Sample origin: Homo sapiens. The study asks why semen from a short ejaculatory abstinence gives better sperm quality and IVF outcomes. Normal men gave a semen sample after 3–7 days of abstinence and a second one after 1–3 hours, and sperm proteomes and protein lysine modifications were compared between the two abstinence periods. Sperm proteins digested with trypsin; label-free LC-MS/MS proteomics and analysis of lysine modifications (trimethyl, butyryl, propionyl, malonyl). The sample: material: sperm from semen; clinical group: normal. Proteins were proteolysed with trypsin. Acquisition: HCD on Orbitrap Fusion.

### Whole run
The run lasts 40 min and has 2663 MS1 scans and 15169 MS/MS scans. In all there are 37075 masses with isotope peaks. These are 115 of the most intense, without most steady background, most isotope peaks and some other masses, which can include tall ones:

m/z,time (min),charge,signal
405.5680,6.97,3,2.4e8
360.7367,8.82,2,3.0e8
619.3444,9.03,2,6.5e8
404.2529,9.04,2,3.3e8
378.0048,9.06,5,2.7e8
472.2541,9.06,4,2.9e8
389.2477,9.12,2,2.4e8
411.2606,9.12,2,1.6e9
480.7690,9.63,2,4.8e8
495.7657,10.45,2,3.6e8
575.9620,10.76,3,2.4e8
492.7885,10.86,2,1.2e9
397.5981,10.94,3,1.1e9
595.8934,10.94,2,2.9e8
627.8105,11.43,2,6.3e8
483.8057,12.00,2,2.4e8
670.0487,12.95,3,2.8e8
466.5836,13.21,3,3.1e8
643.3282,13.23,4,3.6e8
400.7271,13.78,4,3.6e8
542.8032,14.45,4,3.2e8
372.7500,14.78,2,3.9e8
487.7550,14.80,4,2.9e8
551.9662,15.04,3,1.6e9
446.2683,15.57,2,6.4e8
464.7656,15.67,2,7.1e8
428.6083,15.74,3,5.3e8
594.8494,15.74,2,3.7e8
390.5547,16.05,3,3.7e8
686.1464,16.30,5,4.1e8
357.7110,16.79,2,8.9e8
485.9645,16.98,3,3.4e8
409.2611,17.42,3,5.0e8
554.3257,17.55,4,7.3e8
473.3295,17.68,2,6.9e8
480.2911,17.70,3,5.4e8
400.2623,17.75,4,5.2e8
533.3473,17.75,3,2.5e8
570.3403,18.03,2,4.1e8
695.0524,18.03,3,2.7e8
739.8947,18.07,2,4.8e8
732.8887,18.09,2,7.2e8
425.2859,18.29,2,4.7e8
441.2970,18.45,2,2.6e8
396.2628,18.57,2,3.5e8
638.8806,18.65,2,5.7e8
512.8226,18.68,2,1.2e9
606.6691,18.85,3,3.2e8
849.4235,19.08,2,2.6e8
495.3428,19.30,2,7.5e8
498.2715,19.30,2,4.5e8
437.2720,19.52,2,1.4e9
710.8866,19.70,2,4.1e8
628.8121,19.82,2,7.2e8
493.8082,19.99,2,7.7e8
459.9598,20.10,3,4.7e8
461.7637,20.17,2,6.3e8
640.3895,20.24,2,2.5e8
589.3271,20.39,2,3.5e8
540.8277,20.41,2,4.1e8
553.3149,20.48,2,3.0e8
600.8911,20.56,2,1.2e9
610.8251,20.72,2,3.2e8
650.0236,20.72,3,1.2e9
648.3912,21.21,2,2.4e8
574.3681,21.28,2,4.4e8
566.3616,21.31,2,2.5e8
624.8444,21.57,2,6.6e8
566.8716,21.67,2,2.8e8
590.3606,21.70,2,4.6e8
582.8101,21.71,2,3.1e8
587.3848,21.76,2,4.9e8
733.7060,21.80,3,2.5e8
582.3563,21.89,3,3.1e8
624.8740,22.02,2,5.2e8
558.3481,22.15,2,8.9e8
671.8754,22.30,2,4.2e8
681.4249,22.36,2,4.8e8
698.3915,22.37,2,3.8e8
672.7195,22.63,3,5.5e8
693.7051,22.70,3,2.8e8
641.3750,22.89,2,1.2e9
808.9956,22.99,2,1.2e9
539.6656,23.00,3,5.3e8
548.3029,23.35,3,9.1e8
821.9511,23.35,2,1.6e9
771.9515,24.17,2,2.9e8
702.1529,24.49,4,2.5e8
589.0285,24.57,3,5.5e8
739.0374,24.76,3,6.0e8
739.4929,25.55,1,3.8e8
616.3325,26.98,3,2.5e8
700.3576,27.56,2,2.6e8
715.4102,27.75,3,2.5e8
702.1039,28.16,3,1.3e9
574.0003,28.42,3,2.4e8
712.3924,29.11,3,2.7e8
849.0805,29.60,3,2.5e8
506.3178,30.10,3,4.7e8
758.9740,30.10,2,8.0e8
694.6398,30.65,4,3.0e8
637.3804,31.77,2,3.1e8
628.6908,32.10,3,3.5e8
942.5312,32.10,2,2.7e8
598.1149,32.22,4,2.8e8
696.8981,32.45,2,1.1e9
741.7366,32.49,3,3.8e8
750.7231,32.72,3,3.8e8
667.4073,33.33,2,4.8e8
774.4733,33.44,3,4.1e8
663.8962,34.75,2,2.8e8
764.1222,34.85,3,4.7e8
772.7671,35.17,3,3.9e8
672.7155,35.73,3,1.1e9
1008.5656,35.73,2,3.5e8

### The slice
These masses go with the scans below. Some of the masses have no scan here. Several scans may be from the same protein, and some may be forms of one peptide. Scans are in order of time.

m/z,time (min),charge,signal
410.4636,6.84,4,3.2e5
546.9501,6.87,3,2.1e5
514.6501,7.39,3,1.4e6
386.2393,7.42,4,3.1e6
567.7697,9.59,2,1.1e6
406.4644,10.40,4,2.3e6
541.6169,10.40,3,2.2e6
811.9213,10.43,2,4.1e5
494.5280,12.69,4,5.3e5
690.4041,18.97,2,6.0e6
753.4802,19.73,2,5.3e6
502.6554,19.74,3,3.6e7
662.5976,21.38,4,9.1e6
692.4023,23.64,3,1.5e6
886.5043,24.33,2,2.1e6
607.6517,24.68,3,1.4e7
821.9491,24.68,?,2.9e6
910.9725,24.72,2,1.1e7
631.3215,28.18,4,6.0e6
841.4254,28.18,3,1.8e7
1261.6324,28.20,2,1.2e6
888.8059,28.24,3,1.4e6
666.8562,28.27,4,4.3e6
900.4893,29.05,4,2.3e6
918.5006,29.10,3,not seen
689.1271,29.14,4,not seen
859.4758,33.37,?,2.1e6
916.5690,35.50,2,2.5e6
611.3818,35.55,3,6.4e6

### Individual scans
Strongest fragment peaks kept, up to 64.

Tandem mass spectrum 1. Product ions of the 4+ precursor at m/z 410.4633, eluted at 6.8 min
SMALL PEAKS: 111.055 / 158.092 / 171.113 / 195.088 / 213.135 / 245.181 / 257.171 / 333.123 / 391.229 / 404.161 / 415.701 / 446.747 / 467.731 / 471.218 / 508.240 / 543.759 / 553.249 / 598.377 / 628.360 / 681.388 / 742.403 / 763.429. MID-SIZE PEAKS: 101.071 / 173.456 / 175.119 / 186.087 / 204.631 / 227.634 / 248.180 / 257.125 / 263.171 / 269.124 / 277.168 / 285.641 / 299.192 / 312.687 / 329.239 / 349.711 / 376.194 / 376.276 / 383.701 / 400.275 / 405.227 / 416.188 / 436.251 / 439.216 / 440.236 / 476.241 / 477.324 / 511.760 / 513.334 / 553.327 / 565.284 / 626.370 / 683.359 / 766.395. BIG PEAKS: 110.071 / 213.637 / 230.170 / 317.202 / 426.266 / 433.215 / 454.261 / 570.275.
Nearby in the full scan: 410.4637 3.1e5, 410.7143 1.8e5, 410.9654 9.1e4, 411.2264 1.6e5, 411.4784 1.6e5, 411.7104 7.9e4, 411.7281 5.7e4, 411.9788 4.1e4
Peak assignments: y(1) +R 175.119 | y(4) +GGS 376.194 | y(5) +G 433.215 | y(6) +H 570.275 | y(6)++ 285.641 | y(7) +L 683.359 | y(8)++ +M[Oxidation] 415.701 | y(10)++ +GQ 508.240 | y(11)++ +A 543.759 | b(1) +[TMT6plex]-S 317.202 | b(2) +H 454.261 | b(2)++ 227.634 | b(3) +V 553.327 | b(3)++ 277.168 | b(4)++ +A 312.687 | b(5) +G 681.388 | b(6)++ +Q 405.227 | y(1)-NH3 158.092 | y(5)-NH3 416.188 | y(6)-NH3 553.249 | y(8)-CH4SO 766.395 | y(8)-CH4SO++ 383.701 | y(9)-NH3++ 471.218 | y(10)-CH4SO++ 476.241 | y(11)-CH4SO++ 511.760 | b(2)-H2O 436.251 | a(2) 426.266 | int(VA) 171.113 | int(GQ) 186.087 | int(HG) 195.088 | int(AGQ) 257.125 | int(GQM[Oxidation]) 333.123 | int(AGQM[Oxidation]) 404.161 | immonium Q 101.071 | immonium H 110.071 | whole tag 230.170
First choice: [TMT6plex]-SHVAGQM[Oxidation]LHGGGSR
How sure: secure, 99%

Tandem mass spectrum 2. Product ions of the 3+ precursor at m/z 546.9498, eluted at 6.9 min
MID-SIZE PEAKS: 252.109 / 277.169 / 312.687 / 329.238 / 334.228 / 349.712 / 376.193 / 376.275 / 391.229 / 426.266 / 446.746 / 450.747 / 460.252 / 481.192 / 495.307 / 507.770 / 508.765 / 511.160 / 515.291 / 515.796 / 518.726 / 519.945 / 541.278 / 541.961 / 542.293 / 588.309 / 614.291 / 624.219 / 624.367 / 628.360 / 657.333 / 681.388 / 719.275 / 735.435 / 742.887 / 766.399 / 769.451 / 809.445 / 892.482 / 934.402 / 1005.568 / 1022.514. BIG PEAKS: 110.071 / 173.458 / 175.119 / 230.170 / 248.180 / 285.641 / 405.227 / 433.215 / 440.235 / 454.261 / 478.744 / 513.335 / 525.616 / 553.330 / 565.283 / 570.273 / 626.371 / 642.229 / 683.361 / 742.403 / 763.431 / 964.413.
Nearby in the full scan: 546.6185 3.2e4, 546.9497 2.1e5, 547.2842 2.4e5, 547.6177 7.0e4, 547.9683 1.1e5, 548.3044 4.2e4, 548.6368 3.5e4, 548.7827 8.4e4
The same neutral mass as scan 1, at another charge and at about the same time. Recurring here: scan 1's b(5), b(6)++, y(1), y(4), y(5), y(6), y(6)++ and y(7).
Peak assignments: y(1) +R 175.119 | y(4) +GGS 376.193 | y(5) +G 433.215 | y(6) +H 570.273 | y(6)++ 285.641 | y(7) +L 683.361 | b(2) +[TMT6plex]-SH 454.261 | b(3) +V 553.330 | b(3)++ 277.169 | b(4) +A 624.367 | b(4)++ 312.687 | b(5) +G 681.388 | b(6) +Q 809.445 | b(6)++ 405.227 | b(7)++ +M[Oxidation] 478.744 | y(8)-CH4SO 766.399 | y(11)-CH4SO 1022.514 | b(7)-CH4SO 892.482 | b(8)-CH4SO 1005.568 | a(2) 426.266 | prec-CH4SO+++ 525.616 | prec-NH3+++ 541.278 | int(HGG) 252.109 | immonium H 110.071 | whole tag 230.170
First choice: [TMT6plex]-SHVAGQM[Oxidation]LHGGGSR
How sure: secure, 99%

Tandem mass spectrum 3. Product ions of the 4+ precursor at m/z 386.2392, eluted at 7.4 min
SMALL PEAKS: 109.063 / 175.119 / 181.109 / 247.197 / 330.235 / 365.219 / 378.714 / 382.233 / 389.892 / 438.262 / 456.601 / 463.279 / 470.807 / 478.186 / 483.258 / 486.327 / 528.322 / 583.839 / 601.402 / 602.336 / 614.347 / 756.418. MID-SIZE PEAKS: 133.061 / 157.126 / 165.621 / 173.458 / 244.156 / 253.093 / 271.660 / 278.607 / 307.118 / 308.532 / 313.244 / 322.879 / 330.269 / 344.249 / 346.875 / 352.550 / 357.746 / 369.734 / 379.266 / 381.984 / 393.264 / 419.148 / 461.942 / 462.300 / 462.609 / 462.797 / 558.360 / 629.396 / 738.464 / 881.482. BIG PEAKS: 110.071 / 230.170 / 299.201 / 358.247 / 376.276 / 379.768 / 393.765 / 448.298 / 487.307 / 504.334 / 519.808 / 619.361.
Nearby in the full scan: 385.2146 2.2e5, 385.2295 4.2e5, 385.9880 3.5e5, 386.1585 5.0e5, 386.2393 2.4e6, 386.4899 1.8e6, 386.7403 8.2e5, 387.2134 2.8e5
Peak assignments: y(1) +K[TMT6plex] 376.276 | y(2) +Q 504.334 | y(3) +D 619.361 | y(4) +H 756.418 | y(4)++ 378.714 | b(2)++ +[TMT6plex]-QK[TMT6plex] 358.247 | b(3)++ +A 393.765 | b(4)+++ +H 308.532 | b(5)++ +D 519.808 | b(5)+++ 346.875 | b(6)++ +Q 583.839 | y(2)-H2O 486.327 | y(2)-NH3 487.307 | y(2)-NH3++ 244.156 | y(3)-NH3 602.336 | a(1) 330.235 | prec-NH3++++ 381.984 | int(HD) 253.093 | immonium H 110.071 | whole tag 230.170 | prec-NH3++++ isotope 382.233
First choice: [TMT6plex]-QK[TMT6plex]AHDQK[TMT6plex]
How sure: secure, 99%

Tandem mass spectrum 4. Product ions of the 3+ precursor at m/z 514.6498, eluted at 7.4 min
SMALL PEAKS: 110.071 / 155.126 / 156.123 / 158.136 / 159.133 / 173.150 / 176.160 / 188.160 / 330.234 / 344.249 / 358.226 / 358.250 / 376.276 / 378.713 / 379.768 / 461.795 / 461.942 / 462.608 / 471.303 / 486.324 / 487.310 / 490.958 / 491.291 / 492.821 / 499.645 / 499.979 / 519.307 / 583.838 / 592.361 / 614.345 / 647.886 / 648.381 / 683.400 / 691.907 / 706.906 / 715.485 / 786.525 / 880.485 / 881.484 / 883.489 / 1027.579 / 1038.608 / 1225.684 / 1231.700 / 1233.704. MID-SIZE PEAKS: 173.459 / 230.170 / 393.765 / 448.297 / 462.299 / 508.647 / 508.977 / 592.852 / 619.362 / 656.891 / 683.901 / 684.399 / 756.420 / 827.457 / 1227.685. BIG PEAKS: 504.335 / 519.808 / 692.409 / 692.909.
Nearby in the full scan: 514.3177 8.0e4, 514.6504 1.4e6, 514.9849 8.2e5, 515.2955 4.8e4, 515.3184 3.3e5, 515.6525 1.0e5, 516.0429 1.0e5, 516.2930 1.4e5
The same neutral mass as scan 3, at another charge and at about the same time. The peaks in common include scan 3's b(3)++, b(5)++, b(6)++, y(1), y(2), y(3), y(4) and y(4)++.
Peak assignments: y(1) +K[TMT6plex] 376.276 | y(2) +Q 504.335 | y(3) +D 619.362 | y(4) +H 756.420 | y(4)++ 378.713 | y(5) +A 827.457 | b(1) +[TMT6plex]-Q 358.226 | b(2) +K[TMT6plex] 715.485 | b(2)++ 358.250 | b(3) +A 786.525 | b(3)++ 393.765 | b(4)++ +H 462.299 | b(5) +D 1038.608 | b(5)++ 519.808 | b(6)++ +Q 583.838 | y(2)-H2O 486.324 | y(2)-NH3 487.310 | a(1) 330.234 | prec-H2O+++ 508.647 | prec-NH3+++ 508.977 | immonium H 110.071 | whole tag 230.170
First choice: [TMT6plex]-QK[TMT6plex]AHDQK[TMT6plex]
How sure: secure, 99%

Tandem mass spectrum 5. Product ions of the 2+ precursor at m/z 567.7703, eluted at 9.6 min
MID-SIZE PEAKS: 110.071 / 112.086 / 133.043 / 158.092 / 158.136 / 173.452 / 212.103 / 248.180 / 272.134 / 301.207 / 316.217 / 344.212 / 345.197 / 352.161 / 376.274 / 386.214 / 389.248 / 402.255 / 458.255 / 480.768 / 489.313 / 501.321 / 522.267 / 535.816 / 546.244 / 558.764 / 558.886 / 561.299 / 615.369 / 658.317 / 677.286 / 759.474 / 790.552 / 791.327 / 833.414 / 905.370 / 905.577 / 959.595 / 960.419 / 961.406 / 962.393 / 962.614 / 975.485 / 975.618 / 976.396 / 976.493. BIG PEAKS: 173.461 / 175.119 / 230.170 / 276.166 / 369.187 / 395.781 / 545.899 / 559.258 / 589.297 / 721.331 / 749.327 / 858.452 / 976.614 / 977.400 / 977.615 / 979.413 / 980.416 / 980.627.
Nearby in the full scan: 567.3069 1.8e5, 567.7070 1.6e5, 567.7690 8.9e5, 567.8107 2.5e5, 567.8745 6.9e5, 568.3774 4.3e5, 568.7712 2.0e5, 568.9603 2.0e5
Peak assignments: y(1) +R 175.119 | y(3) +PN 386.214 | y(4) +C[Carbamidomethyl] 546.244 | y(5) +M 677.286 | y(6) +N 791.327 | b(1) +[TMT6plex]-N 344.212 | b(2) +N 458.255 | b(3) +M 589.297 | b(4) +C[Carbamidomethyl] 749.327 | b(6) +PN 960.419 | y(1)-NH3 158.092 | y(2)-NH3 272.134 | y(3)-NH3 369.187 | a(1) 316.217 | a(3) 561.299 | a(4) 721.331 | prec-H2O++ 558.764 | prec-NH3++ 559.258 | immonium R-NH3 112.086 | immonium C(cam) 133.043 | whole tag 230.170
First choice: [TMT6plex]-NNMC[Carbamidomethyl]PNR
How sure: secure, 99%
Probable second peptide in the scan: [TMT6plex]-ATVNQDTR [z=2] - y(2) 276.166 | b(2) 402.255 | b(3) 501.321 | b(4) 615.369 | y(7) 833.414 | b(6) 858.452

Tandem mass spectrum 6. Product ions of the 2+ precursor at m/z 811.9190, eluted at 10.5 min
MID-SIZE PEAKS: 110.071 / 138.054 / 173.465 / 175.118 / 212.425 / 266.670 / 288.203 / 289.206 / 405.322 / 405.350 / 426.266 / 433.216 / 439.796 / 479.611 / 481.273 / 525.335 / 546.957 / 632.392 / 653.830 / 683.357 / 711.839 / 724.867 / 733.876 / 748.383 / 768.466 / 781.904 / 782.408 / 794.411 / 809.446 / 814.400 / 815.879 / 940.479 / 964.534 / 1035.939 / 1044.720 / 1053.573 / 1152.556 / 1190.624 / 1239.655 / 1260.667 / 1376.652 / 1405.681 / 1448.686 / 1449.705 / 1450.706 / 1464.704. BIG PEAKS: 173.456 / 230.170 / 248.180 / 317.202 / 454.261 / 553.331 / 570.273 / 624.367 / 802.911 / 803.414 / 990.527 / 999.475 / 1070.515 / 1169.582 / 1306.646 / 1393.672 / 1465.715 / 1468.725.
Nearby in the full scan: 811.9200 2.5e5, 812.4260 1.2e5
Relative to scan 1, this peptide measures about 16.00 Da lighter. The peaks in common include that scan's b(1), b(2), b(3), y(1), y(5), y(6) and y(7).
Peak assignments: y(1) +R 175.118 | y(5) 433.216 | y(6) +H 570.273 | y(7) +L 683.357 | y(8) +M 814.400 | y(10) +GQ 999.475 | y(11) +A 1070.515 | y(12) +V 1169.582 | y(13) +H 1306.646 | y(13)++ 653.830 | b(1) +[TMT6plex]-S 317.202 | b(2) +H 454.261 | b(3) +V 553.331 | b(4) +A 624.367 | b(6) +GQ 809.446 | b(7) +M 940.479 | b(8) +L 1053.573 | b(9) +H 1190.624 | b(13)++ 724.867 | y(12)-NH3 1152.556 | a(1) 289.206 | a(2) 426.266 | a(3) 525.335 | prec-H2O++ 802.911 | prec-NH3++ 803.414 | immonium H 110.071 | whole tag 230.170
First choice: [TMT6plex]-SHVAGQMLHGGGSR
How sure: probable, 90%

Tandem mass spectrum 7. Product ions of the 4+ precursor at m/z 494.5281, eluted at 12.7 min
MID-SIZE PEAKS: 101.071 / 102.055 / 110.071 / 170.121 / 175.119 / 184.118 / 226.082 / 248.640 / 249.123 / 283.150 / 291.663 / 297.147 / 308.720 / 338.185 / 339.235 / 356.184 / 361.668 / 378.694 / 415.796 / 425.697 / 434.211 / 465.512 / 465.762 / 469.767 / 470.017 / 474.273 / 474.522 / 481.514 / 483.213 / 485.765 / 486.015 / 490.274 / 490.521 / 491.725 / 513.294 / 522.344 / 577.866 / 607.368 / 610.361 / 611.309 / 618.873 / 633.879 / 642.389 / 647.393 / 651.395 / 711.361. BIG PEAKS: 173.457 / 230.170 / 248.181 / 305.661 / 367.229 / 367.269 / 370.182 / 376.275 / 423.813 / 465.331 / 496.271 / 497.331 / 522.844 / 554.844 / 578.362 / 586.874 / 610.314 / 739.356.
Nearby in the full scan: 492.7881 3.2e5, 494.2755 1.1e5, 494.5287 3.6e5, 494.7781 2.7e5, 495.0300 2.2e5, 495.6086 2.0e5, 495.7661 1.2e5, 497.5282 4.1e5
Peak assignments: y(1) +K[TMT6plex] 376.275 | y(2)++ +K[TMT6plex] 367.269 | y(3)++ +L 423.813 | y(4)++ +M[Oxidation] 497.331 | y(5)++ +D 554.844 | y(6)++ +Q 618.873 | b(1) +[TMT6plex]-H 367.229 | b(1)++ 184.118 | b(2) +E 496.271 | b(2)++ 248.640 | b(3) +N 610.314 | b(3)++ 305.661 | b(4) +E 739.356 | b(4)++ 370.182 | b(5)++ +Q 434.211 | b(6)++ +D 491.725 | y(4)-CH4SO++ 465.331 | y(5)-CH4SO++ 522.844 | y(6)-CH4SO++ 586.874 | y(6)-NH3++ 610.361 | b(3)-NH3++ 297.147 | b(4)-NH3++ 361.668 | b(5)-NH3++ 425.697 | b(6)-NH3++ 483.213 | a(1) 339.235 | a(4) 711.361 | prec-NH3++++ 490.274 | immonium Q 101.071 | immonium E 102.055 | immonium H 110.071 | whole tag 230.170 | prec-NH3++++ isotope 490.521
First choice: [TMT6plex]-HENEQDM[Oxidation]LK[TMT6plex]K[TMT6plex]
How sure: secure, 99%

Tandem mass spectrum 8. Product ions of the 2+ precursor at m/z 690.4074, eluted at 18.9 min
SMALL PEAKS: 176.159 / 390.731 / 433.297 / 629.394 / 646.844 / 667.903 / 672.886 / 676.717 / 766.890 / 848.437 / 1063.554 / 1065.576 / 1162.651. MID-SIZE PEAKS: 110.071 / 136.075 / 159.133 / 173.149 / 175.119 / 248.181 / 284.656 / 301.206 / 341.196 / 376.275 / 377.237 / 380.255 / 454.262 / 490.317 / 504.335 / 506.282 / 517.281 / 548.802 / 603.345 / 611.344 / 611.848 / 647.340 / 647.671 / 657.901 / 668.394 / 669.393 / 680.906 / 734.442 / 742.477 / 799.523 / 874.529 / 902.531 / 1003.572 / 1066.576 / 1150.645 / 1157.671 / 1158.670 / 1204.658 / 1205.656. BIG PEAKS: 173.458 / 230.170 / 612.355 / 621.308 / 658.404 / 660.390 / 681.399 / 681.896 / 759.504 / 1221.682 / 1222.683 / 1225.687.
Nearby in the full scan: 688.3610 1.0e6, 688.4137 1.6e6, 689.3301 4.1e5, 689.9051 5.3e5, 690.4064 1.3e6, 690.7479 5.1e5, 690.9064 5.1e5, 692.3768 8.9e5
Peak assignments: y(1) +R 175.119 | y(4) +LNK[TMT6plex] 759.504 | y(4)++ 380.255 | y(5) +D 874.529 | y(6) +E 1003.572 | b(1) +[TMT6plex]-F 377.237 | b(2) +E 506.282 | b(3) +D 621.308 | b(5) +LN 848.437 | b(6)++ +K[TMT6plex] 603.345 | y(3)-NH3 629.394 | y(4)-NH3 742.477 | prec-H2O++ 681.399 | prec-NH3++ 681.896 | whole tag 230.170
First choice: [TMT6plex]-FEDLNK[TMT6plex]R
How sure: secure, 99%

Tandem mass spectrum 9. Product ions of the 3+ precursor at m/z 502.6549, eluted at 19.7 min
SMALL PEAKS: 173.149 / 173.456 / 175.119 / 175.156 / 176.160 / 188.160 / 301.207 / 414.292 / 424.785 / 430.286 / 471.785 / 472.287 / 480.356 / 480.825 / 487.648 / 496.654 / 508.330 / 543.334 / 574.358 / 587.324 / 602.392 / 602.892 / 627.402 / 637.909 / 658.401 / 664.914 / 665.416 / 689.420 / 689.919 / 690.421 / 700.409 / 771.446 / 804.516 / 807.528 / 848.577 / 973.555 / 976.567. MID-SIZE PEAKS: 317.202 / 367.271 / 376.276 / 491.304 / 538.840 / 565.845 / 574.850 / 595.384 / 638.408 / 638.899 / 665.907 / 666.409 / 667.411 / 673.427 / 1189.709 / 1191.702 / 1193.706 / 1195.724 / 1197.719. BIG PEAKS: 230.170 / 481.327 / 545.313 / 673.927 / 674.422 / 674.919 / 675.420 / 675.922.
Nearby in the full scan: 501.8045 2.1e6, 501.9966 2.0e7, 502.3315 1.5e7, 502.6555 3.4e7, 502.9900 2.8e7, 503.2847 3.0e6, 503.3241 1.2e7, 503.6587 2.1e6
Peak assignments: y(1) +K[TMT6plex] 376.276 | y(2) +D 491.304 | y(3)++ +K[TMT6plex] 424.785 | y(4)++ +L 481.327 | y(5)++ +D 538.840 | y(6)++ +I 595.384 | b(1) +[TMT6plex]-S 317.202 | b(2) +I 430.286 | b(3) +D 545.313 | b(4) +L 658.401 | b(5)++ +K[TMT6plex] 508.330 | b(6)++ +D 565.845 | prec-H2O+++ 496.654 | whole tag 230.170
First choice: [TMT6plex]-SIDLK[TMT6plex]DK[TMT6plex]
How sure: secure, 98%

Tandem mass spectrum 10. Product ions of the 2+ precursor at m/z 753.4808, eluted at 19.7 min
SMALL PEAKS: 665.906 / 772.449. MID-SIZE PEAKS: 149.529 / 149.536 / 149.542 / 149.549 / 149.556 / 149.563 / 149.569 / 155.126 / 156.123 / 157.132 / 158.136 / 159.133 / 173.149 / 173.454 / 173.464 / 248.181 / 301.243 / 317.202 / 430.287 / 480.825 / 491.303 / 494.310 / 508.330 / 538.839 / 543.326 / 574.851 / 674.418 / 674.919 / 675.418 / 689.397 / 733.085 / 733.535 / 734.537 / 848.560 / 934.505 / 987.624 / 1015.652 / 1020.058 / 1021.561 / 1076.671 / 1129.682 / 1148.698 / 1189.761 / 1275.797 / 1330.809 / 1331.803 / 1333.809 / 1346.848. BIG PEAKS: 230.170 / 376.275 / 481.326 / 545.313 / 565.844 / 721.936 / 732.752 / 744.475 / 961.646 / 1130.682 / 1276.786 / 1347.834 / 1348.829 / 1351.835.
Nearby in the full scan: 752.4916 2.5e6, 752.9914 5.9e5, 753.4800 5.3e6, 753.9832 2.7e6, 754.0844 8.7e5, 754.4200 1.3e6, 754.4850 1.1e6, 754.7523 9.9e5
Same neutral mass as scan 9, in a different charge state and at about the same time. Shared peaks include scan 9's b(2), b(3), b(5)++, b(6)++, y(1), y(2), y(4)++ and y(5)++.
Peak assignments: y(1) +K[TMT6plex] 376.275 | y(2) +D 491.303 | y(3) +K[TMT6plex] 848.560 | y(4) +L 961.646 | y(4)++ 481.326 | y(5) +D 1076.671 | y(5)++ 538.839 | y(6) +I 1189.761 | b(1) +[TMT6plex]-S 317.202 | b(2) +I 430.287 | b(3) +D 545.313 | b(5) +LK[TMT6plex] 1015.652 | b(5)++ 508.330 | b(6) +D 1130.682 | b(6)++ 565.844 | prec-H2O++ 744.475 | whole tag 230.170
First choice: [TMT6plex]-SIDLK[TMT6plex]DK[TMT6plex]
How sure: secure, 98%

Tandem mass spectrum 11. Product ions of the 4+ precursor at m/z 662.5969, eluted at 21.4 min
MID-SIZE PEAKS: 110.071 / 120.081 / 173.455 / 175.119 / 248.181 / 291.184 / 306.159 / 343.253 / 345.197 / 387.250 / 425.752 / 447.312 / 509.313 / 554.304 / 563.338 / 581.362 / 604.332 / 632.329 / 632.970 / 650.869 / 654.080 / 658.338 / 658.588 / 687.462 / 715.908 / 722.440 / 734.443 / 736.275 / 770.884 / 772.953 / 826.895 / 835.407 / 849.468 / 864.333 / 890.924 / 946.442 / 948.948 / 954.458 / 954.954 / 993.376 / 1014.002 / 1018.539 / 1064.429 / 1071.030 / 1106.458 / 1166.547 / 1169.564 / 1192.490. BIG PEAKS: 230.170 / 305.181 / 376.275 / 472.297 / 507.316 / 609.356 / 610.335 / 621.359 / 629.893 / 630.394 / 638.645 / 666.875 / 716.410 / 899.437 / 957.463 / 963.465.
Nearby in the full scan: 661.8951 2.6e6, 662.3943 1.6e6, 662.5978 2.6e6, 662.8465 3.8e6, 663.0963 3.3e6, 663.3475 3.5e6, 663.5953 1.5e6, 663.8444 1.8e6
Peak assignments: y(1) +K[TMT6plex] 376.275 | y(2) +M 507.316 | y(3) +N 621.359 | y(4) +L 734.443 | y(5) +D 849.468 | y(10)++ 770.884 | y(11)++ +E 835.407 | y(12)++ +Q 899.437 | y(13)++ +Q 963.465 | b(1) +[TMT6plex]-I 343.253 | b(2) +E 472.297 | b(3) +H 609.356 | b(3)++ 305.181 | b(4) +I 722.440 | b(5)++ +Q 425.752 | b(7)++ +QE 554.304 | b(13)++ 957.463 | b(13)+++ 638.645 | b(14)++ +L 1014.002 | b(15)++ +N 1071.030 | y(3)-NH3 604.332 | y(11)-NH3++ 826.895 | y(12)-NH3++ 890.924 | y(13)-H2O++ 954.458 | y(13)-NH3++ 954.954 | b(13)-NH3++ 948.948 | a(3) 581.362 | prec-NH3++++ 658.338 | immonium H 110.071 | whole tag 230.170 | prec-NH3++++ isotope 658.588
First choice: [TMT6plex]-IEHIQQEYRDEQDLNMK[TMT6plex]
How sure: secure, 99%

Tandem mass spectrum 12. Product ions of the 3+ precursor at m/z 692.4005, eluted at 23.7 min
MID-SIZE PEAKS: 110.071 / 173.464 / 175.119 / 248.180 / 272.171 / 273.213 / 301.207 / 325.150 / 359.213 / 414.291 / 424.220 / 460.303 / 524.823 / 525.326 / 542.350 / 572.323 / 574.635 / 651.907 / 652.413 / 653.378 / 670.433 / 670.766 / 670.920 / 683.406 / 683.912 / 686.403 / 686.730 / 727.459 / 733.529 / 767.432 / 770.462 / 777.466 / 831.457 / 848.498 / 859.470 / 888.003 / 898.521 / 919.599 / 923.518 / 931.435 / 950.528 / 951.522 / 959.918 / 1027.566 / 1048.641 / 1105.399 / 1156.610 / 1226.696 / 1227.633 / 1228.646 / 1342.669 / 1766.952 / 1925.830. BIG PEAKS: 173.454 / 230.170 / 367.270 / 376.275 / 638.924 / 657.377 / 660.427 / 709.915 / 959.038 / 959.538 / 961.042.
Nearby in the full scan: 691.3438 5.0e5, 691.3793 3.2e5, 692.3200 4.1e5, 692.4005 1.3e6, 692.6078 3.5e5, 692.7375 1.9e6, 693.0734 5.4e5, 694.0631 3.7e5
Peak assignments: y(1) +K[TMT6plex] 376.275 | y(2) +K[TMT6plex] 733.529 | y(2)++ 367.270 | y(4) +AD 919.599 | y(4)++ 460.303 | y(5) +E 1048.641 | y(5)++ 524.823 | y(7)++ +QE 653.378 | y(8)++ +L 709.915 | y(9)++ +D 767.432 | y(10)++ +Q 831.457 | y(11)++ +L 888.003 | b(1) +[TMT6plex]-A 301.207 | b(2) +L 414.291 | b(3) +Q 542.350 | b(4) +D 657.377 | b(5) +L 770.462 | b(6) +Q 898.521 | b(7) +E 1027.566 | b(8) +E 1156.610 | b(9) +A 1227.633 | b(10) +D 1342.669 | b(3)-NH3 525.326 | a(1) 273.213 | prec-H2O+++ 686.403 | prec-NH3+++ 686.730 | whole tag 230.170 | b(9) isotope 1228.646
First choice: [TMT6plex]-ALQDLQEEADK[TMT6plex]K[TMT6plex]
How sure: probable, 90%

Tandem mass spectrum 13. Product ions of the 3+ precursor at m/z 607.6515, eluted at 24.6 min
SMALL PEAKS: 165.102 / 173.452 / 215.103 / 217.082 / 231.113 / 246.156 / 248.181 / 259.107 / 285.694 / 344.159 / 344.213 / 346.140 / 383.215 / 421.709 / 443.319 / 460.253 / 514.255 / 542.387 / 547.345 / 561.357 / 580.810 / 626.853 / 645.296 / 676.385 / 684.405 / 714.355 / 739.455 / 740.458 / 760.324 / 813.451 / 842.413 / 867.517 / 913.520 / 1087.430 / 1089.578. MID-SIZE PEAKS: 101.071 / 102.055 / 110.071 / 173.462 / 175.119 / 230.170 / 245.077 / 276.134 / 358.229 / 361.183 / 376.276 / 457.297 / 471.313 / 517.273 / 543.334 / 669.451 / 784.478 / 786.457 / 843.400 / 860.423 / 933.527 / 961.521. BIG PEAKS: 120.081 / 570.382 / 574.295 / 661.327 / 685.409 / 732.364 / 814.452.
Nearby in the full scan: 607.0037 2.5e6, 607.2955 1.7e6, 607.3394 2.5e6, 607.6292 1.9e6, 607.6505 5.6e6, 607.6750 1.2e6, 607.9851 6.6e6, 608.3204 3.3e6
Peak assignments: y(1) +R 175.119 | y(3) +GE 361.183 | y(4) +V 460.253 | y(5) +G 517.273 | y(6) +G 574.295 | y(7) +S 661.327 | y(8) +A 732.364 | y(9) +Q 860.423 | b(1) +[TMT6plex]-Q 358.229 | b(2) +L 471.313 | b(3) +V 570.382 | b(4) +D 685.409 | b(5) +E 814.452 | b(6) +F 961.521 | b(7) +Q 1089.578 | y(3)-NH3 344.159 | y(8)-H2O 714.355 | y(9)-H2O 842.413 | y(9)-NH3 843.400 | y(9)-H2O++ 421.709 | a(2) 443.319 | a(3) 542.387 | a(5) 786.457 | a(6) 933.527 | int(VD) 215.103 | int(DE-CO) 217.082 | int(DE) 245.077 | int(FQ) 276.134 | immonium Q 101.071 | immonium E 102.055 | immonium F 120.081 | whole tag 230.170
First choice: [TMT6plex]-QLVDEFQASGGVGER
How sure: secure, 99%

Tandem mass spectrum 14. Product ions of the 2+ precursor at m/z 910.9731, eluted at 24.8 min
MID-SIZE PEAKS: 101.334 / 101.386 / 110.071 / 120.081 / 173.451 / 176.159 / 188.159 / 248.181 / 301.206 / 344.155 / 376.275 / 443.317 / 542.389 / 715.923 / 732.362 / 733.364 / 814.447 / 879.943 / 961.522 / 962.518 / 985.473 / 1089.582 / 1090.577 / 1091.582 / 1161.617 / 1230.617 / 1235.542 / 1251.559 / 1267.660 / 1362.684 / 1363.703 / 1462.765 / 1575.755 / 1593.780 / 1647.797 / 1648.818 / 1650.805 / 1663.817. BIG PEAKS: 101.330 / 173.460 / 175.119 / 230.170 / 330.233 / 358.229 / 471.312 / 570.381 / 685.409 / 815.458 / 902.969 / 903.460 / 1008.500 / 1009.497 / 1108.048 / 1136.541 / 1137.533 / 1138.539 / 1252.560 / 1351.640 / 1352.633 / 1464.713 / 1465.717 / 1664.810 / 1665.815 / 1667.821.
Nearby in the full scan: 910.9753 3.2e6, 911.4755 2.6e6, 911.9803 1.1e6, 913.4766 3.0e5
The same neutral mass as scan 13, at another charge and at about the same time. The peaks in common include that scan's b(2), b(3), b(4), b(5), b(6), b(7), y(1) and y(8).
Peak assignments: y(1) +R 175.119 | y(8) 732.362 | y(11) +EFQ 1136.541 | y(12) +D 1251.559 | b(1) +[TMT6plex]-Q 358.229 | b(2) +L 471.312 | b(3) +V 570.381 | b(4) +D 685.409 | b(5) +E 814.447 | b(6) +F 961.522 | b(7) +Q 1089.582 | y(3)-NH3 344.155 | b(9)-NH3 1230.617 | a(1) 330.233 | a(2) 443.317 | a(3) 542.389 | immonium F 120.081 | whole tag 230.170 | b(7) isotope 1090.577
First choice: [TMT6plex]-QLVDEFQASGGVGER
How sure: secure, 99%

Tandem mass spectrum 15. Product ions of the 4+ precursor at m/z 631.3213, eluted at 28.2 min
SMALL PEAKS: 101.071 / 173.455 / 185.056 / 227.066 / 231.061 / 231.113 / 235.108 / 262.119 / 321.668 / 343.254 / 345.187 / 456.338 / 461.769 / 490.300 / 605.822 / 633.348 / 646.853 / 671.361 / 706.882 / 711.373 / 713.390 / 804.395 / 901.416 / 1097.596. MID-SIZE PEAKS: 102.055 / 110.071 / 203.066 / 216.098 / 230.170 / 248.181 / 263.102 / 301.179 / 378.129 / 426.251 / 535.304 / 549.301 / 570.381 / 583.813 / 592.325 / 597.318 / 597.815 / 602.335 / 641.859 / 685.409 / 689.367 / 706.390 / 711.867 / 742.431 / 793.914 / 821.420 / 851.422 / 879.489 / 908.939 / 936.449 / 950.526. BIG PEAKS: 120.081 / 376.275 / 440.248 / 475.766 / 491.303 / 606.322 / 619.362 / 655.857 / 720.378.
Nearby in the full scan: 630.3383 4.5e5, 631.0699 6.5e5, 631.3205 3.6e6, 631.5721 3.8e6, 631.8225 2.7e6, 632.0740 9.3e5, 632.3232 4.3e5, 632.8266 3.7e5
Peak assignments: y(1) +K[TMT6plex] 376.275 | y(2) +D 491.303 | y(3) +Q 619.362 | y(4) +S 706.390 | y(5) +D 821.420 | y(6) +D 936.449 | b(1) +[TMT6plex]-I 343.254 | b(2) +L 456.338 | b(3) +N 570.381 | b(4) +N[Deamidated] 685.409 | b(5) +G 742.431 | b(6) +H 879.489 | b(6)++ 440.248 | b(7) +A 950.526 | b(7)++ 475.766 | b(8) +F 1097.596 | b(8)++ 549.301 | b(9)++ +N 606.322 | b(10)++ +V 655.857 | b(11)++ +E 720.378 | b(12)++ +F 793.914 | b(13)++ +D 851.422 | b(14)++ +D 908.939 | y(3)-NH3 602.335 | y(3)-H2O++ 301.179 | y(4)-NH3 689.367 | y(4)-NH3++ 345.187 | y(5)-NH3 804.395 | b(9)-H2O++ 597.318 | b(10)-H2O++ 646.853 | b(11)-H2O++ 711.373 | b(11)-NH3++ 711.867 | int(DS-H2O) 185.056 | int(DS) 203.066 | int(SQ) 216.098 | int(DD) 231.061 | int(FD-CO) 235.108 | int(FN) 262.119 | int(FD) 263.102 | int(FDD) 378.129 | immonium Q 101.071 | immonium E 102.055 | immonium H 110.071 | immonium F 120.081 | whole tag 230.170 | b(9)-H2O++ isotope 597.815
First choice: [TMT6plex]-ILNN[Deamidated]GHAFNVEFDDSQDK[TMT6plex]
How sure: secure, 98%

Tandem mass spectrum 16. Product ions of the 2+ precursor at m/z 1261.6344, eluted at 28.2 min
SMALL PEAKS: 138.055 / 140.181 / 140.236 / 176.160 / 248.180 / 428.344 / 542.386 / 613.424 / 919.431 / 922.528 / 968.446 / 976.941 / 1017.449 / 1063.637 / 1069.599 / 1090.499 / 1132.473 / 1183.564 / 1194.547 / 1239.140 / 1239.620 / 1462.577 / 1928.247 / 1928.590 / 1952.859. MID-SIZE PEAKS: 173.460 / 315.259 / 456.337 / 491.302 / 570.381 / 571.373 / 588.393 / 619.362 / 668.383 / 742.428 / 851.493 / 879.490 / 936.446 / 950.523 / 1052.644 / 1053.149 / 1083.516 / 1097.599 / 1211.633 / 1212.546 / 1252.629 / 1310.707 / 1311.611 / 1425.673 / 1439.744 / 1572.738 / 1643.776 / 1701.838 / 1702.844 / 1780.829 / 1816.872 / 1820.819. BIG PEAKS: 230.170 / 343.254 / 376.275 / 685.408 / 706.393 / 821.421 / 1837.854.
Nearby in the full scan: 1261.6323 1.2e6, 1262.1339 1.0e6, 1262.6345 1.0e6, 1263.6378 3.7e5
Same neutral mass as scan 15, at another charge and at about the same time. Shared peaks include that scan's b(7), b(8), y(1), y(2), y(3), y(4), y(5) and y(6).
Peak assignments: y(1) +K[TMT6plex] 376.275 | y(2) +D 491.302 | y(3) +Q 619.362 | y(4) +S 706.393 | y(5) +D 821.421 | y(6) +D 936.446 | y(7) +F 1083.516 | y(8) +E 1212.546 | y(9) +V 1311.611 | y(10) +N 1425.673 | y(11) +F 1572.738 | y(12) +A 1643.776 | y(13) +H 1780.829 | y(14) +G 1837.854 | y(14)++ 919.431 | y(15) +N[Deamidated] 1952.859 | y(15)++ 976.941 | y(17)++ +LN 1090.499 | b(1) +[TMT6plex]-I 343.254 | b(2) +L 456.337 | b(3) +N 570.381 | b(4) +N[Deamidated] 685.408 | b(5) +G 742.428 | b(6) +H 879.490 | b(7) +A 950.523 | b(8) +F 1097.599 | b(9) +N 1211.633 | b(10) +V 1310.707 | b(11) +E 1439.744 | b(13) +FD 1701.838 | b(14) +D 1816.872 | y(8)-H2O 1194.547 | y(14)-NH3 1820.819 | b(4)-NH3 668.383 | a(1) 315.259 | a(2) 428.344 | a(3) 542.386 | a(6) 851.493 | a(7) 922.528 | a(8) 1069.599 | prec-H2O++ 1252.629 | whole tag 230.170 | b(13) isotope 1702.844
First choice: [TMT6plex]-ILNN[Deamidated]GHAFNVEFDDSQDK[TMT6plex]
How sure: secure, 99%

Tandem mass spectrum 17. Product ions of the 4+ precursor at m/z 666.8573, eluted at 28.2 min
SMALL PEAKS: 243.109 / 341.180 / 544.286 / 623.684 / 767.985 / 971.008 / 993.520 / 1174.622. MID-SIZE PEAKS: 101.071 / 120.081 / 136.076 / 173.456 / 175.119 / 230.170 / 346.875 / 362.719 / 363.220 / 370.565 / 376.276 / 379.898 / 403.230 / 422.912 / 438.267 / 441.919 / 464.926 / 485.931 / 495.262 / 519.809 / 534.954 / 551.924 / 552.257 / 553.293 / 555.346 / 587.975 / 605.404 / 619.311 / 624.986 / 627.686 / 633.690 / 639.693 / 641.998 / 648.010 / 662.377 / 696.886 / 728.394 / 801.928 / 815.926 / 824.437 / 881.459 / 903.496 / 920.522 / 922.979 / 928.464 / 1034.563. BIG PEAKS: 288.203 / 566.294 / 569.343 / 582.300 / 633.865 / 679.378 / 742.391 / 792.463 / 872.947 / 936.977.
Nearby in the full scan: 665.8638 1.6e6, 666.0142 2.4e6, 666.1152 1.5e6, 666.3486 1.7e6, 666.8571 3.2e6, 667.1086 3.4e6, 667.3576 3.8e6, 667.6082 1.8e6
Peak assignments: y(1) +R 175.119 | y(2) +I 288.203 | y(3) +D 403.230 | y(4) +Y 566.294 | y(5) +L 679.378 | y(6) +L 792.463 | y(7) +Q 920.522 | y(8) +N 1034.563 | b(2) +[TMT6plex]-AH 438.267 | b(3) +D 553.293 | b(4)++ +Q 341.180 | b(5)++ +K[TMT6plex] 519.809 | b(5)+++ 346.875 | b(6)++ +V 569.343 | b(6)+++ 379.898 | b(7)++ +E 633.865 | b(7)+++ 422.912 | b(8)++ +G 662.377 | b(8)+++ 441.919 | b(9)++ +C[Carbamidomethyl] 742.391 | b(9)+++ 495.262 | b(10)++ +F 815.926 | b(10)+++ 544.286 | b(11)++ +N 872.947 | b(11)+++ 582.300 | b(12)++ +Q 936.977 | b(12)+++ 624.986 | b(13)++ +L 993.520 | y(7)-NH3 903.496 | b(12)-NH3++ 928.464 | int(NQ) 243.109 | immonium Q 101.071 | immonium F 120.081 | immonium Y 136.076 | whole tag 230.170
First choice: [TMT6plex]-AHDQK[TMT6plex]VEGC[Carbamidomethyl]FNQLLYDIR
How sure: secure, 99%

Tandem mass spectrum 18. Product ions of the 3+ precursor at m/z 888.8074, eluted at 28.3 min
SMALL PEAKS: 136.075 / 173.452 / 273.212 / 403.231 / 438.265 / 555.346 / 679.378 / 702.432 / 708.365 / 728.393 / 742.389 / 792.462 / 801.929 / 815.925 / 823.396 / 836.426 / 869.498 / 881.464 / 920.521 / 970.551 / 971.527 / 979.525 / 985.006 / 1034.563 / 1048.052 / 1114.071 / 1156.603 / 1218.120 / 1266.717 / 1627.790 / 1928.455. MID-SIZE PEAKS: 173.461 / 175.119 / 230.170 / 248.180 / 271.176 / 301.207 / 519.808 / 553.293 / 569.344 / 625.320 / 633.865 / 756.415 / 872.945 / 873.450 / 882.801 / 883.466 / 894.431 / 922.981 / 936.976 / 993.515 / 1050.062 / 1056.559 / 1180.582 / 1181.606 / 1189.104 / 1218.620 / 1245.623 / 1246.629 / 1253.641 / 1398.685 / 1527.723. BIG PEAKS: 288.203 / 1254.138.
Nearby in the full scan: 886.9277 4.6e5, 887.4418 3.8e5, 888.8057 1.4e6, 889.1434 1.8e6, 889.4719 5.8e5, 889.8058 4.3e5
Same neutral mass as scan 17, in a different charge state and at about the same time. Recurring here: scan 17's b(13)++, y(1), y(2), y(3), y(5), y(6), y(7) and y(8).
Peak assignments: y(1) +R 175.119 | y(2) +I 288.203 | y(3) +D 403.231 | y(5) +LY 679.378 | y(6) +L 792.462 | y(7) +Q 920.521 | y(8) +N 1034.563 | y(11) +GC[Carbamidomethyl]F 1398.685 | y(12) +E 1527.723 | y(15)++ +QK[TMT6plex]V 1056.559 | y(16)++ +D 1114.071 | b(1) +[TMT6plex]-A 301.207 | b(2) +H 438.265 | b(3) +D 553.293 | b(5)++ +QK[TMT6plex] 519.808 | b(6)++ +V 569.344 | b(7) +E 1266.717 | b(7)++ 633.865 | b(9)++ +GC[Carbamidomethyl] 742.389 | b(10)++ +F 815.925 | b(11)++ +N 872.945 | b(12)++ +Q 936.976 | b(13)++ +L 993.515 | b(14)++ +L 1050.062 | b(16)++ +YD 1189.104 | y(2)-NH3 271.176 | y(15)-NH3++ 1048.052 | b(13)-NH3++ 985.006 | b(16)-NH3++ 1180.582 | a(1) 273.212 | prec-H2O+++ 882.801 | immonium Y 136.075 | whole tag 230.170 | b(11)++ isotope 873.450
First choice: [TMT6plex]-AHDQK[TMT6plex]VEGC[Carbamidomethyl]FNQLLYDIR
How sure: secure, 99%

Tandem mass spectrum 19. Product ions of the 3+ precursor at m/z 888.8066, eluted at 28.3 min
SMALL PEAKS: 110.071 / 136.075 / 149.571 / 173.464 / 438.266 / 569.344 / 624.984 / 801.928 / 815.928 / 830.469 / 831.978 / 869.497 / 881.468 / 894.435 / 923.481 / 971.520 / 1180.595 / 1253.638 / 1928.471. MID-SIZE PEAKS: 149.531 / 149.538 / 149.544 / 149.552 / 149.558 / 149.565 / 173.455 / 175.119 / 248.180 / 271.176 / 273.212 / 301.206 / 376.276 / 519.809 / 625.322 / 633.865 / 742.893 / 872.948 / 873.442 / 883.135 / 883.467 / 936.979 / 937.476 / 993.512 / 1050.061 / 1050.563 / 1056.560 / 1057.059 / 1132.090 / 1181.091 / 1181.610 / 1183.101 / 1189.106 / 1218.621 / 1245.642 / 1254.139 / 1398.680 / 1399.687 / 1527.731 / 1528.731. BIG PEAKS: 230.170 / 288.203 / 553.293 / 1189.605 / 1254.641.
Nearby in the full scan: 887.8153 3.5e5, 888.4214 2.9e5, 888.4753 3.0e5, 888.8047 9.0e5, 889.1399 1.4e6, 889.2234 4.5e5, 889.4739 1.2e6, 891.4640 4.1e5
Same neutral mass as scan 17, at another charge and at about the same time. Shared peaks include scan 17's b(6)++, b(7)++, b(10)++, b(11)++, b(12)++, b(13)++, y(1) and y(2).
Peak assignments: y(1) +R 175.119 | y(2) +I 288.203 | y(11) 1398.680 | y(12) +E 1527.731 | y(15)++ +QK[TMT6plex]V 1056.560 | b(1) +[TMT6plex]-A 301.206 | b(2) +H 438.266 | b(3) +D 553.293 | b(5)++ +QK[TMT6plex] 519.809 | b(6)++ +V 569.344 | b(7)++ +E 633.865 | b(10)++ +GC[Carbamidomethyl]F 815.928 | b(11)++ +N 872.948 | b(12)++ +Q 936.979 | b(13)++ +L 993.512 | b(14)++ +L 1050.061 | b(16)++ +YD 1189.106 | b(17)++ +I 1245.642 | y(2)-NH3 271.176 | b(16)-NH3++ 1180.595 | a(1) 273.212 | prec-NH3+++ 883.135 | immonium H 110.071 | immonium Y 136.075 | whole tag 230.170 | b(11)++ isotope 873.442 | prec-NH3+++ isotope 883.467 | b(12)++ isotope 937.476 | b(14)++ isotope 1050.563 | b(16)-NH3++ isotope 1181.091 | y(11) isotope 1399.687 | y(12) isotope 1528.731
First choice: [TMT6plex]-AHDQK[TMT6plex]VEGC[Carbamidomethyl]FNQLLYDIR
How sure: secure, 99%

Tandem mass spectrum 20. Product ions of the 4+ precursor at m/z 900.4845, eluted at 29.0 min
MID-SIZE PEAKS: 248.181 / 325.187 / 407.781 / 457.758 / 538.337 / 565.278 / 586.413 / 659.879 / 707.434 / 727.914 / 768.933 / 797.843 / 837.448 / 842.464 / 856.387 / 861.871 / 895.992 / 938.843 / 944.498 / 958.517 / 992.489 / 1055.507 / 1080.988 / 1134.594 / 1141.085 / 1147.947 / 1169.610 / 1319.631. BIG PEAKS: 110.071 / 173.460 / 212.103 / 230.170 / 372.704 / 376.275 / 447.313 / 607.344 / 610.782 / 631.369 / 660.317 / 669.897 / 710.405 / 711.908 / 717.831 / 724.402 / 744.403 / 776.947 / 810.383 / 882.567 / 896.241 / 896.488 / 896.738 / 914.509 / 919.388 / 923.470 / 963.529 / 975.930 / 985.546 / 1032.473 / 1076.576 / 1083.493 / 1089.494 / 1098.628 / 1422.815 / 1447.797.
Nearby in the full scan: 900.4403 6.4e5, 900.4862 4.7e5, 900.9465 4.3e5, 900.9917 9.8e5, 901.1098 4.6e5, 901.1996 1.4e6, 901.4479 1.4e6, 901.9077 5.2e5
Peak assignments: y(1) +K[TMT6plex] 376.275 | y(3) +PL 586.413 | y(6) +PAQ 882.567 | y(9)++ +NWR 669.897 | y(11)++ +VD 776.947 | y(12)++ +M 842.464 | y(14)++ +EL 963.529 | y(16)++ +PE 1076.576 | y(18)++ +GE 1169.610 | b(3)++ +[TMT6plex]-K[TMT6plex]LN 407.781 | b(5)++ +FN 538.337 | b(7)++ +GE 631.369 | b(8)++ +G 659.879 | b(9) +E 1447.797 | b(9)++ 724.402 | b(11)++ +PE 837.448 | b(13)++ +EL 958.517 | prec-H2O++++ 895.992 | whole tag 230.170 | prec-H2O++++ isotope 896.241 | prec-H2O++++ 2nd isotope 896.488 | prec-H2O++++ 3rd isotope 896.738
First choice: [TMT6plex]-K[TMT6plex]LNFNGEGEPEELMVDNWRPAQPLK[TMT6plex]
How sure: probable, 90%

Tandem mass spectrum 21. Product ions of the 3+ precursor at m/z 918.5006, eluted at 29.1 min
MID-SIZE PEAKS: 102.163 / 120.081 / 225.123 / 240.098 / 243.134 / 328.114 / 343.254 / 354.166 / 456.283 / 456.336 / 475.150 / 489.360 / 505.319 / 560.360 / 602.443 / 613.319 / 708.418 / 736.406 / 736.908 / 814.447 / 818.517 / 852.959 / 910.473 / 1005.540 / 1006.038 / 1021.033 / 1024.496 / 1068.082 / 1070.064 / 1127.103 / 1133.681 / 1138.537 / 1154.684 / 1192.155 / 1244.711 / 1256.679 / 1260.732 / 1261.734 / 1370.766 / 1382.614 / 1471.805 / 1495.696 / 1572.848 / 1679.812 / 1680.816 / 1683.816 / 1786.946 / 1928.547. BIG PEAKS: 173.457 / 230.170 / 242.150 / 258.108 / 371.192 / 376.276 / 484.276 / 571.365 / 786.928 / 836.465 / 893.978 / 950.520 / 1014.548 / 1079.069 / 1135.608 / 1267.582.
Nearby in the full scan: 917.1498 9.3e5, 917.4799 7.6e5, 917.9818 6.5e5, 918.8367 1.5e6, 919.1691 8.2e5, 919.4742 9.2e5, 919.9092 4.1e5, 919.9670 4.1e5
Peak assignments: y(1) +K[TMT6plex] 376.276 | y(2) +E 505.319 | y(5) +YEK[TMT6plex] 1154.684 | y(7) +SE 1370.766 | y(8) +T 1471.805 | y(8)++ 736.406 | y(9) +T 1572.848 | y(9)++ 786.928 | y(10)++ +V 836.465 | y(11) +D 1786.946 | y(11)++ 893.978 | y(12)++ +L 950.520 | y(13)++ +Q 1014.548 | y(14)++ +E 1079.069 | y(15)++ +I 1135.608 | y(16)++ +I 1192.155 | y(17)++ +E 1256.679 | b(2) +IQ 242.150 | b(3) +E 371.192 | b(4) +I 484.276 | y(13)-H2O++ 1005.540 | y(13)-NH3++ 1006.038 | y(14)-H2O++ 1070.064 | y(15)-NH3++ 1127.103 | b(2)-NH3 225.123 | b(3)-NH3 354.166 | a(4) 456.283 | int(QE-H2O) 240.098 | int(EI) 243.134 | int(QE) 258.108 | whole tag 230.170 | y(8)++ isotope 736.908
First choice: IQEIIEQLDVTTSEYEK[TMT6plex]EK[TMT6plex]
How sure: secure, 99%

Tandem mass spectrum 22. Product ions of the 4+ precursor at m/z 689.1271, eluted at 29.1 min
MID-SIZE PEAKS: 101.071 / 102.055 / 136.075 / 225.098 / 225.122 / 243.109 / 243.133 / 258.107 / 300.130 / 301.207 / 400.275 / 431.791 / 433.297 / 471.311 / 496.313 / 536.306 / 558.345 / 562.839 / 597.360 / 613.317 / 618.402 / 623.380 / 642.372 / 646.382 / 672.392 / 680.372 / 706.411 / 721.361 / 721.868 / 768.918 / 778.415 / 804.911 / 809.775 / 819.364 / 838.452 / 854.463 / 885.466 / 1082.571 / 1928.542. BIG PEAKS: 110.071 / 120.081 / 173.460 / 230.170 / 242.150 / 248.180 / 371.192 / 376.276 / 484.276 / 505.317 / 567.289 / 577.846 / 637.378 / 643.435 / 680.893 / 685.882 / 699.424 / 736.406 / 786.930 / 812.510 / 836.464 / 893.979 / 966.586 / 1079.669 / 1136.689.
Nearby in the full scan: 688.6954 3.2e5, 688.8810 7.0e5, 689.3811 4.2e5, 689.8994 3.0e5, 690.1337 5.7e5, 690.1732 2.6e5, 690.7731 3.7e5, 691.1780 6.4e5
The same neutral mass as scan 21, at another charge and at about the same time. The peaks in common include that scan's b(3), b(4), y(1), y(2), y(8)++, y(9)++, y(10)++ and y(11)++.
Peak assignments: y(1) +K[TMT6plex] 376.276 | y(2) +E 505.317 | y(3)++ +K[TMT6plex] 431.791 | y(4)++ +E 496.313 | y(5)++ +Y 577.846 | y(6)++ +E 642.372 | y(7)++ +S 685.882 | y(8)++ +T 736.406 | y(9)++ +T 786.930 | y(10)++ +V 836.464 | y(11)++ +D 893.979 | b(2) +IQ 242.150 | b(3) +E 371.192 | b(4) +I 484.276 | b(5) +I 597.360 | b(7) +EQ 854.463 | b(9) +LD 1082.571 | y(9)-NH3++ 778.415 | y(11)-NH3++ 885.466 | b(2)-NH3 225.122 | int(EI) 243.133 | int(QE) 258.107 | immonium Q 101.071 | immonium E 102.055 | immonium Y 136.075 | whole tag 230.170
First choice: IQEIIEQLDVTTSEYEK[TMT6plex]EK[TMT6plex]
How sure: secure, 99%

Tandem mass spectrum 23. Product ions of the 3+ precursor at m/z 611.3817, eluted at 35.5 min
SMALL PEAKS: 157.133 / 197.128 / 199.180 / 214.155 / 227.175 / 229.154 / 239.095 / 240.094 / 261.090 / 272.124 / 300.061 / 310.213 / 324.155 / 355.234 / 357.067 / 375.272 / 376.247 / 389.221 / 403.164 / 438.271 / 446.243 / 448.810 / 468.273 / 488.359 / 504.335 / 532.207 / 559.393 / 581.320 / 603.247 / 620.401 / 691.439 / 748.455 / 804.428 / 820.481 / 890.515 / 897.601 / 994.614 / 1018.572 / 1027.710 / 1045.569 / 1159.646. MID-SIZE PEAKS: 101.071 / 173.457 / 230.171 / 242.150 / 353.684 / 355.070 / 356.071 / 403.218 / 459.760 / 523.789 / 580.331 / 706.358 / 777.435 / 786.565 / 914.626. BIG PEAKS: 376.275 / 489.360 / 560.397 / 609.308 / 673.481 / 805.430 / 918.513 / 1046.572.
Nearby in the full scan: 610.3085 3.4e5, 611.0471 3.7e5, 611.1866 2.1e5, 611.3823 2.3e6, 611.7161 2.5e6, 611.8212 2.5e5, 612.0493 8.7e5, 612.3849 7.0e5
Peak assignments: y(1) +K[TMT6plex] 376.275 | y(2) +L 489.360 | y(3) +A 560.397 | y(4) +L 673.481 | y(5) +L 786.565 | y(6) +Q 914.626 | y(7) +I 1027.710 | b(2) +[TMT6plex]-SE 446.243 | b(3) +Y 609.308 | b(4) +P 706.358 | b(5) +V 805.430 | b(6) +I 918.513 | b(7) +Q 1046.572 | b(8) +L 1159.646 | y(6)-NH3 897.601 | a(5) 777.435 | a(6) 890.515 | a(7) 1018.572 | int(PV) 197.128 | int(LL-CO) 199.180 | int(IQ-CO) 214.155 | int(LL) 227.175 | int(IQ) 242.150 | int(PVI) 310.213 | int(IQL) 355.234 | int(PVIQ) 438.271 | immonium Q 101.071 | whole tag 230.171
First choice: [TMT6plex]-SEYPVIQLLALK[TMT6plex]
How sure: secure, 99%

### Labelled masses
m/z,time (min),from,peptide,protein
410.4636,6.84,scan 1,[TMT6plex]-SHVAGQM[Oxidation]LHGGGSR,CRAT
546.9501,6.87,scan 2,[TMT6plex]-SHVAGQM[Oxidation]LHGGGSR,CRAT
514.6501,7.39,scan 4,[TMT6plex]-QK[TMT6plex]AHDQK[TMT6plex],TSPAN1
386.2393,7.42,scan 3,[TMT6plex]-QK[TMT6plex]AHDQK[TMT6plex],TSPAN1
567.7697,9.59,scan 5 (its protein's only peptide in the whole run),[TMT6plex]-NNMC[Carbamidomethyl]PNR,STYXL1 (rests on one peptide)
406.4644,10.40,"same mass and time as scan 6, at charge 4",[TMT6plex]-SHVAGQMLHGGGSR,CRAT
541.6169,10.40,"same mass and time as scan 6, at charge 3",[TMT6plex]-SHVAGQMLHGGGSR,CRAT
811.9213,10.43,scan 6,[TMT6plex]-SHVAGQMLHGGGSR,CRAT
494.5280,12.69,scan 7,[TMT6plex]-HENEQDM[Oxidation]LK[TMT6plex]K[TMT6plex],CFAP53
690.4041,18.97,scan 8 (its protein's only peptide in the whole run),[TMT6plex]-FEDLNK[TMT6plex]R,GNAI1 (or a close relative) (rests on one peptide)
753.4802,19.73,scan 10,[TMT6plex]-SIDLK[TMT6plex]DK[TMT6plex],HSPD1 (or a close relative)
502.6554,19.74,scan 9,[TMT6plex]-SIDLK[TMT6plex]DK[TMT6plex],HSPD1 (or a close relative)
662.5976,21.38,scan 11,[TMT6plex]-IEHIQQEYRDEQDLNMK[TMT6plex],CFAP53
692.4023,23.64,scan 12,[TMT6plex]-ALQDLQEEADK[TMT6plex]K[TMT6plex],CFAP53
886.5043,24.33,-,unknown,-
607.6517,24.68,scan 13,[TMT6plex]-QLVDEFQASGGVGER,CRAT
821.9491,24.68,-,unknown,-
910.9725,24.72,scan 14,[TMT6plex]-QLVDEFQASGGVGER,CRAT
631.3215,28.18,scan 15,[TMT6plex]-ILNN[Deamidated]GHAFNVEFDDSQDK[TMT6plex],CA2
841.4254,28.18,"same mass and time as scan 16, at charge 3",[TMT6plex]-ILNN[Deamidated]GHAFNVEFDDSQDK[TMT6plex],CA2
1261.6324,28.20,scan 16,[TMT6plex]-ILNN[Deamidated]GHAFNVEFDDSQDK[TMT6plex],CA2
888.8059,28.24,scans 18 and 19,[TMT6plex]-AHDQK[TMT6plex]VEGC[Carbamidomethyl]FNQLLYDIR,TSPAN1
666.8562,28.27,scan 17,[TMT6plex]-AHDQK[TMT6plex]VEGC[Carbamidomethyl]FNQLLYDIR,TSPAN1
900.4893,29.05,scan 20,[TMT6plex]-K[TMT6plex]LNFNGEGEPEELMVDNWRPAQPLK[TMT6plex],CA2
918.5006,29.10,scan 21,IQEIIEQLDVTTSEYEK[TMT6plex]EK[TMT6plex],HSPD1
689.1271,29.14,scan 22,IQEIIEQLDVTTSEYEK[TMT6plex]EK[TMT6plex],HSPD1
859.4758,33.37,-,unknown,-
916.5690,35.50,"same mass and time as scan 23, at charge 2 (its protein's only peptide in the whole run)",[TMT6plex]-SEYPVIQLLALK[TMT6plex],ARMC3 (rests on one peptide)
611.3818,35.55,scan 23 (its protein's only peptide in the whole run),[TMT6plex]-SEYPVIQLLALK[TMT6plex],ARMC3 (rests on one peptide)

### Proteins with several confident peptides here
- Scans 1, 2, 6, 13 and 14: 2 peptides of Carnitine O-acetyltransferase (CRAT, P43155). These scans cover residues 68-82 and 302-315 of its 626 residues.
- Scans 3, 4, 17, 18 and 19: 2 peptides of Tetraspanin-1 (TSPAN1, O60635). These scans cover residues 190-209 of its 241 residues.
- Scans 7, 11 and 12: 3 peptides of Cilia- and flagella-associated protein 53 (CFAP53, Q96M91). These scans cover residues 268-277, 296-312 and 317-328 of its 514 residues.
- Scans 9, 10, 21 and 22: 2 peptides of 60 kDa heat shock protein, mitochondrial (HSPD1, P10809). These scans cover residues 83-89 and 371-389 of its 573 residues. 1 of the peptides could also come from a close relative.
- Scans 15, 16 and 20: 2 peptides of Carbonic anhydrase 2 (CA2, P00918). These scans cover residues 59-76 and 227-251 of its 260 residues.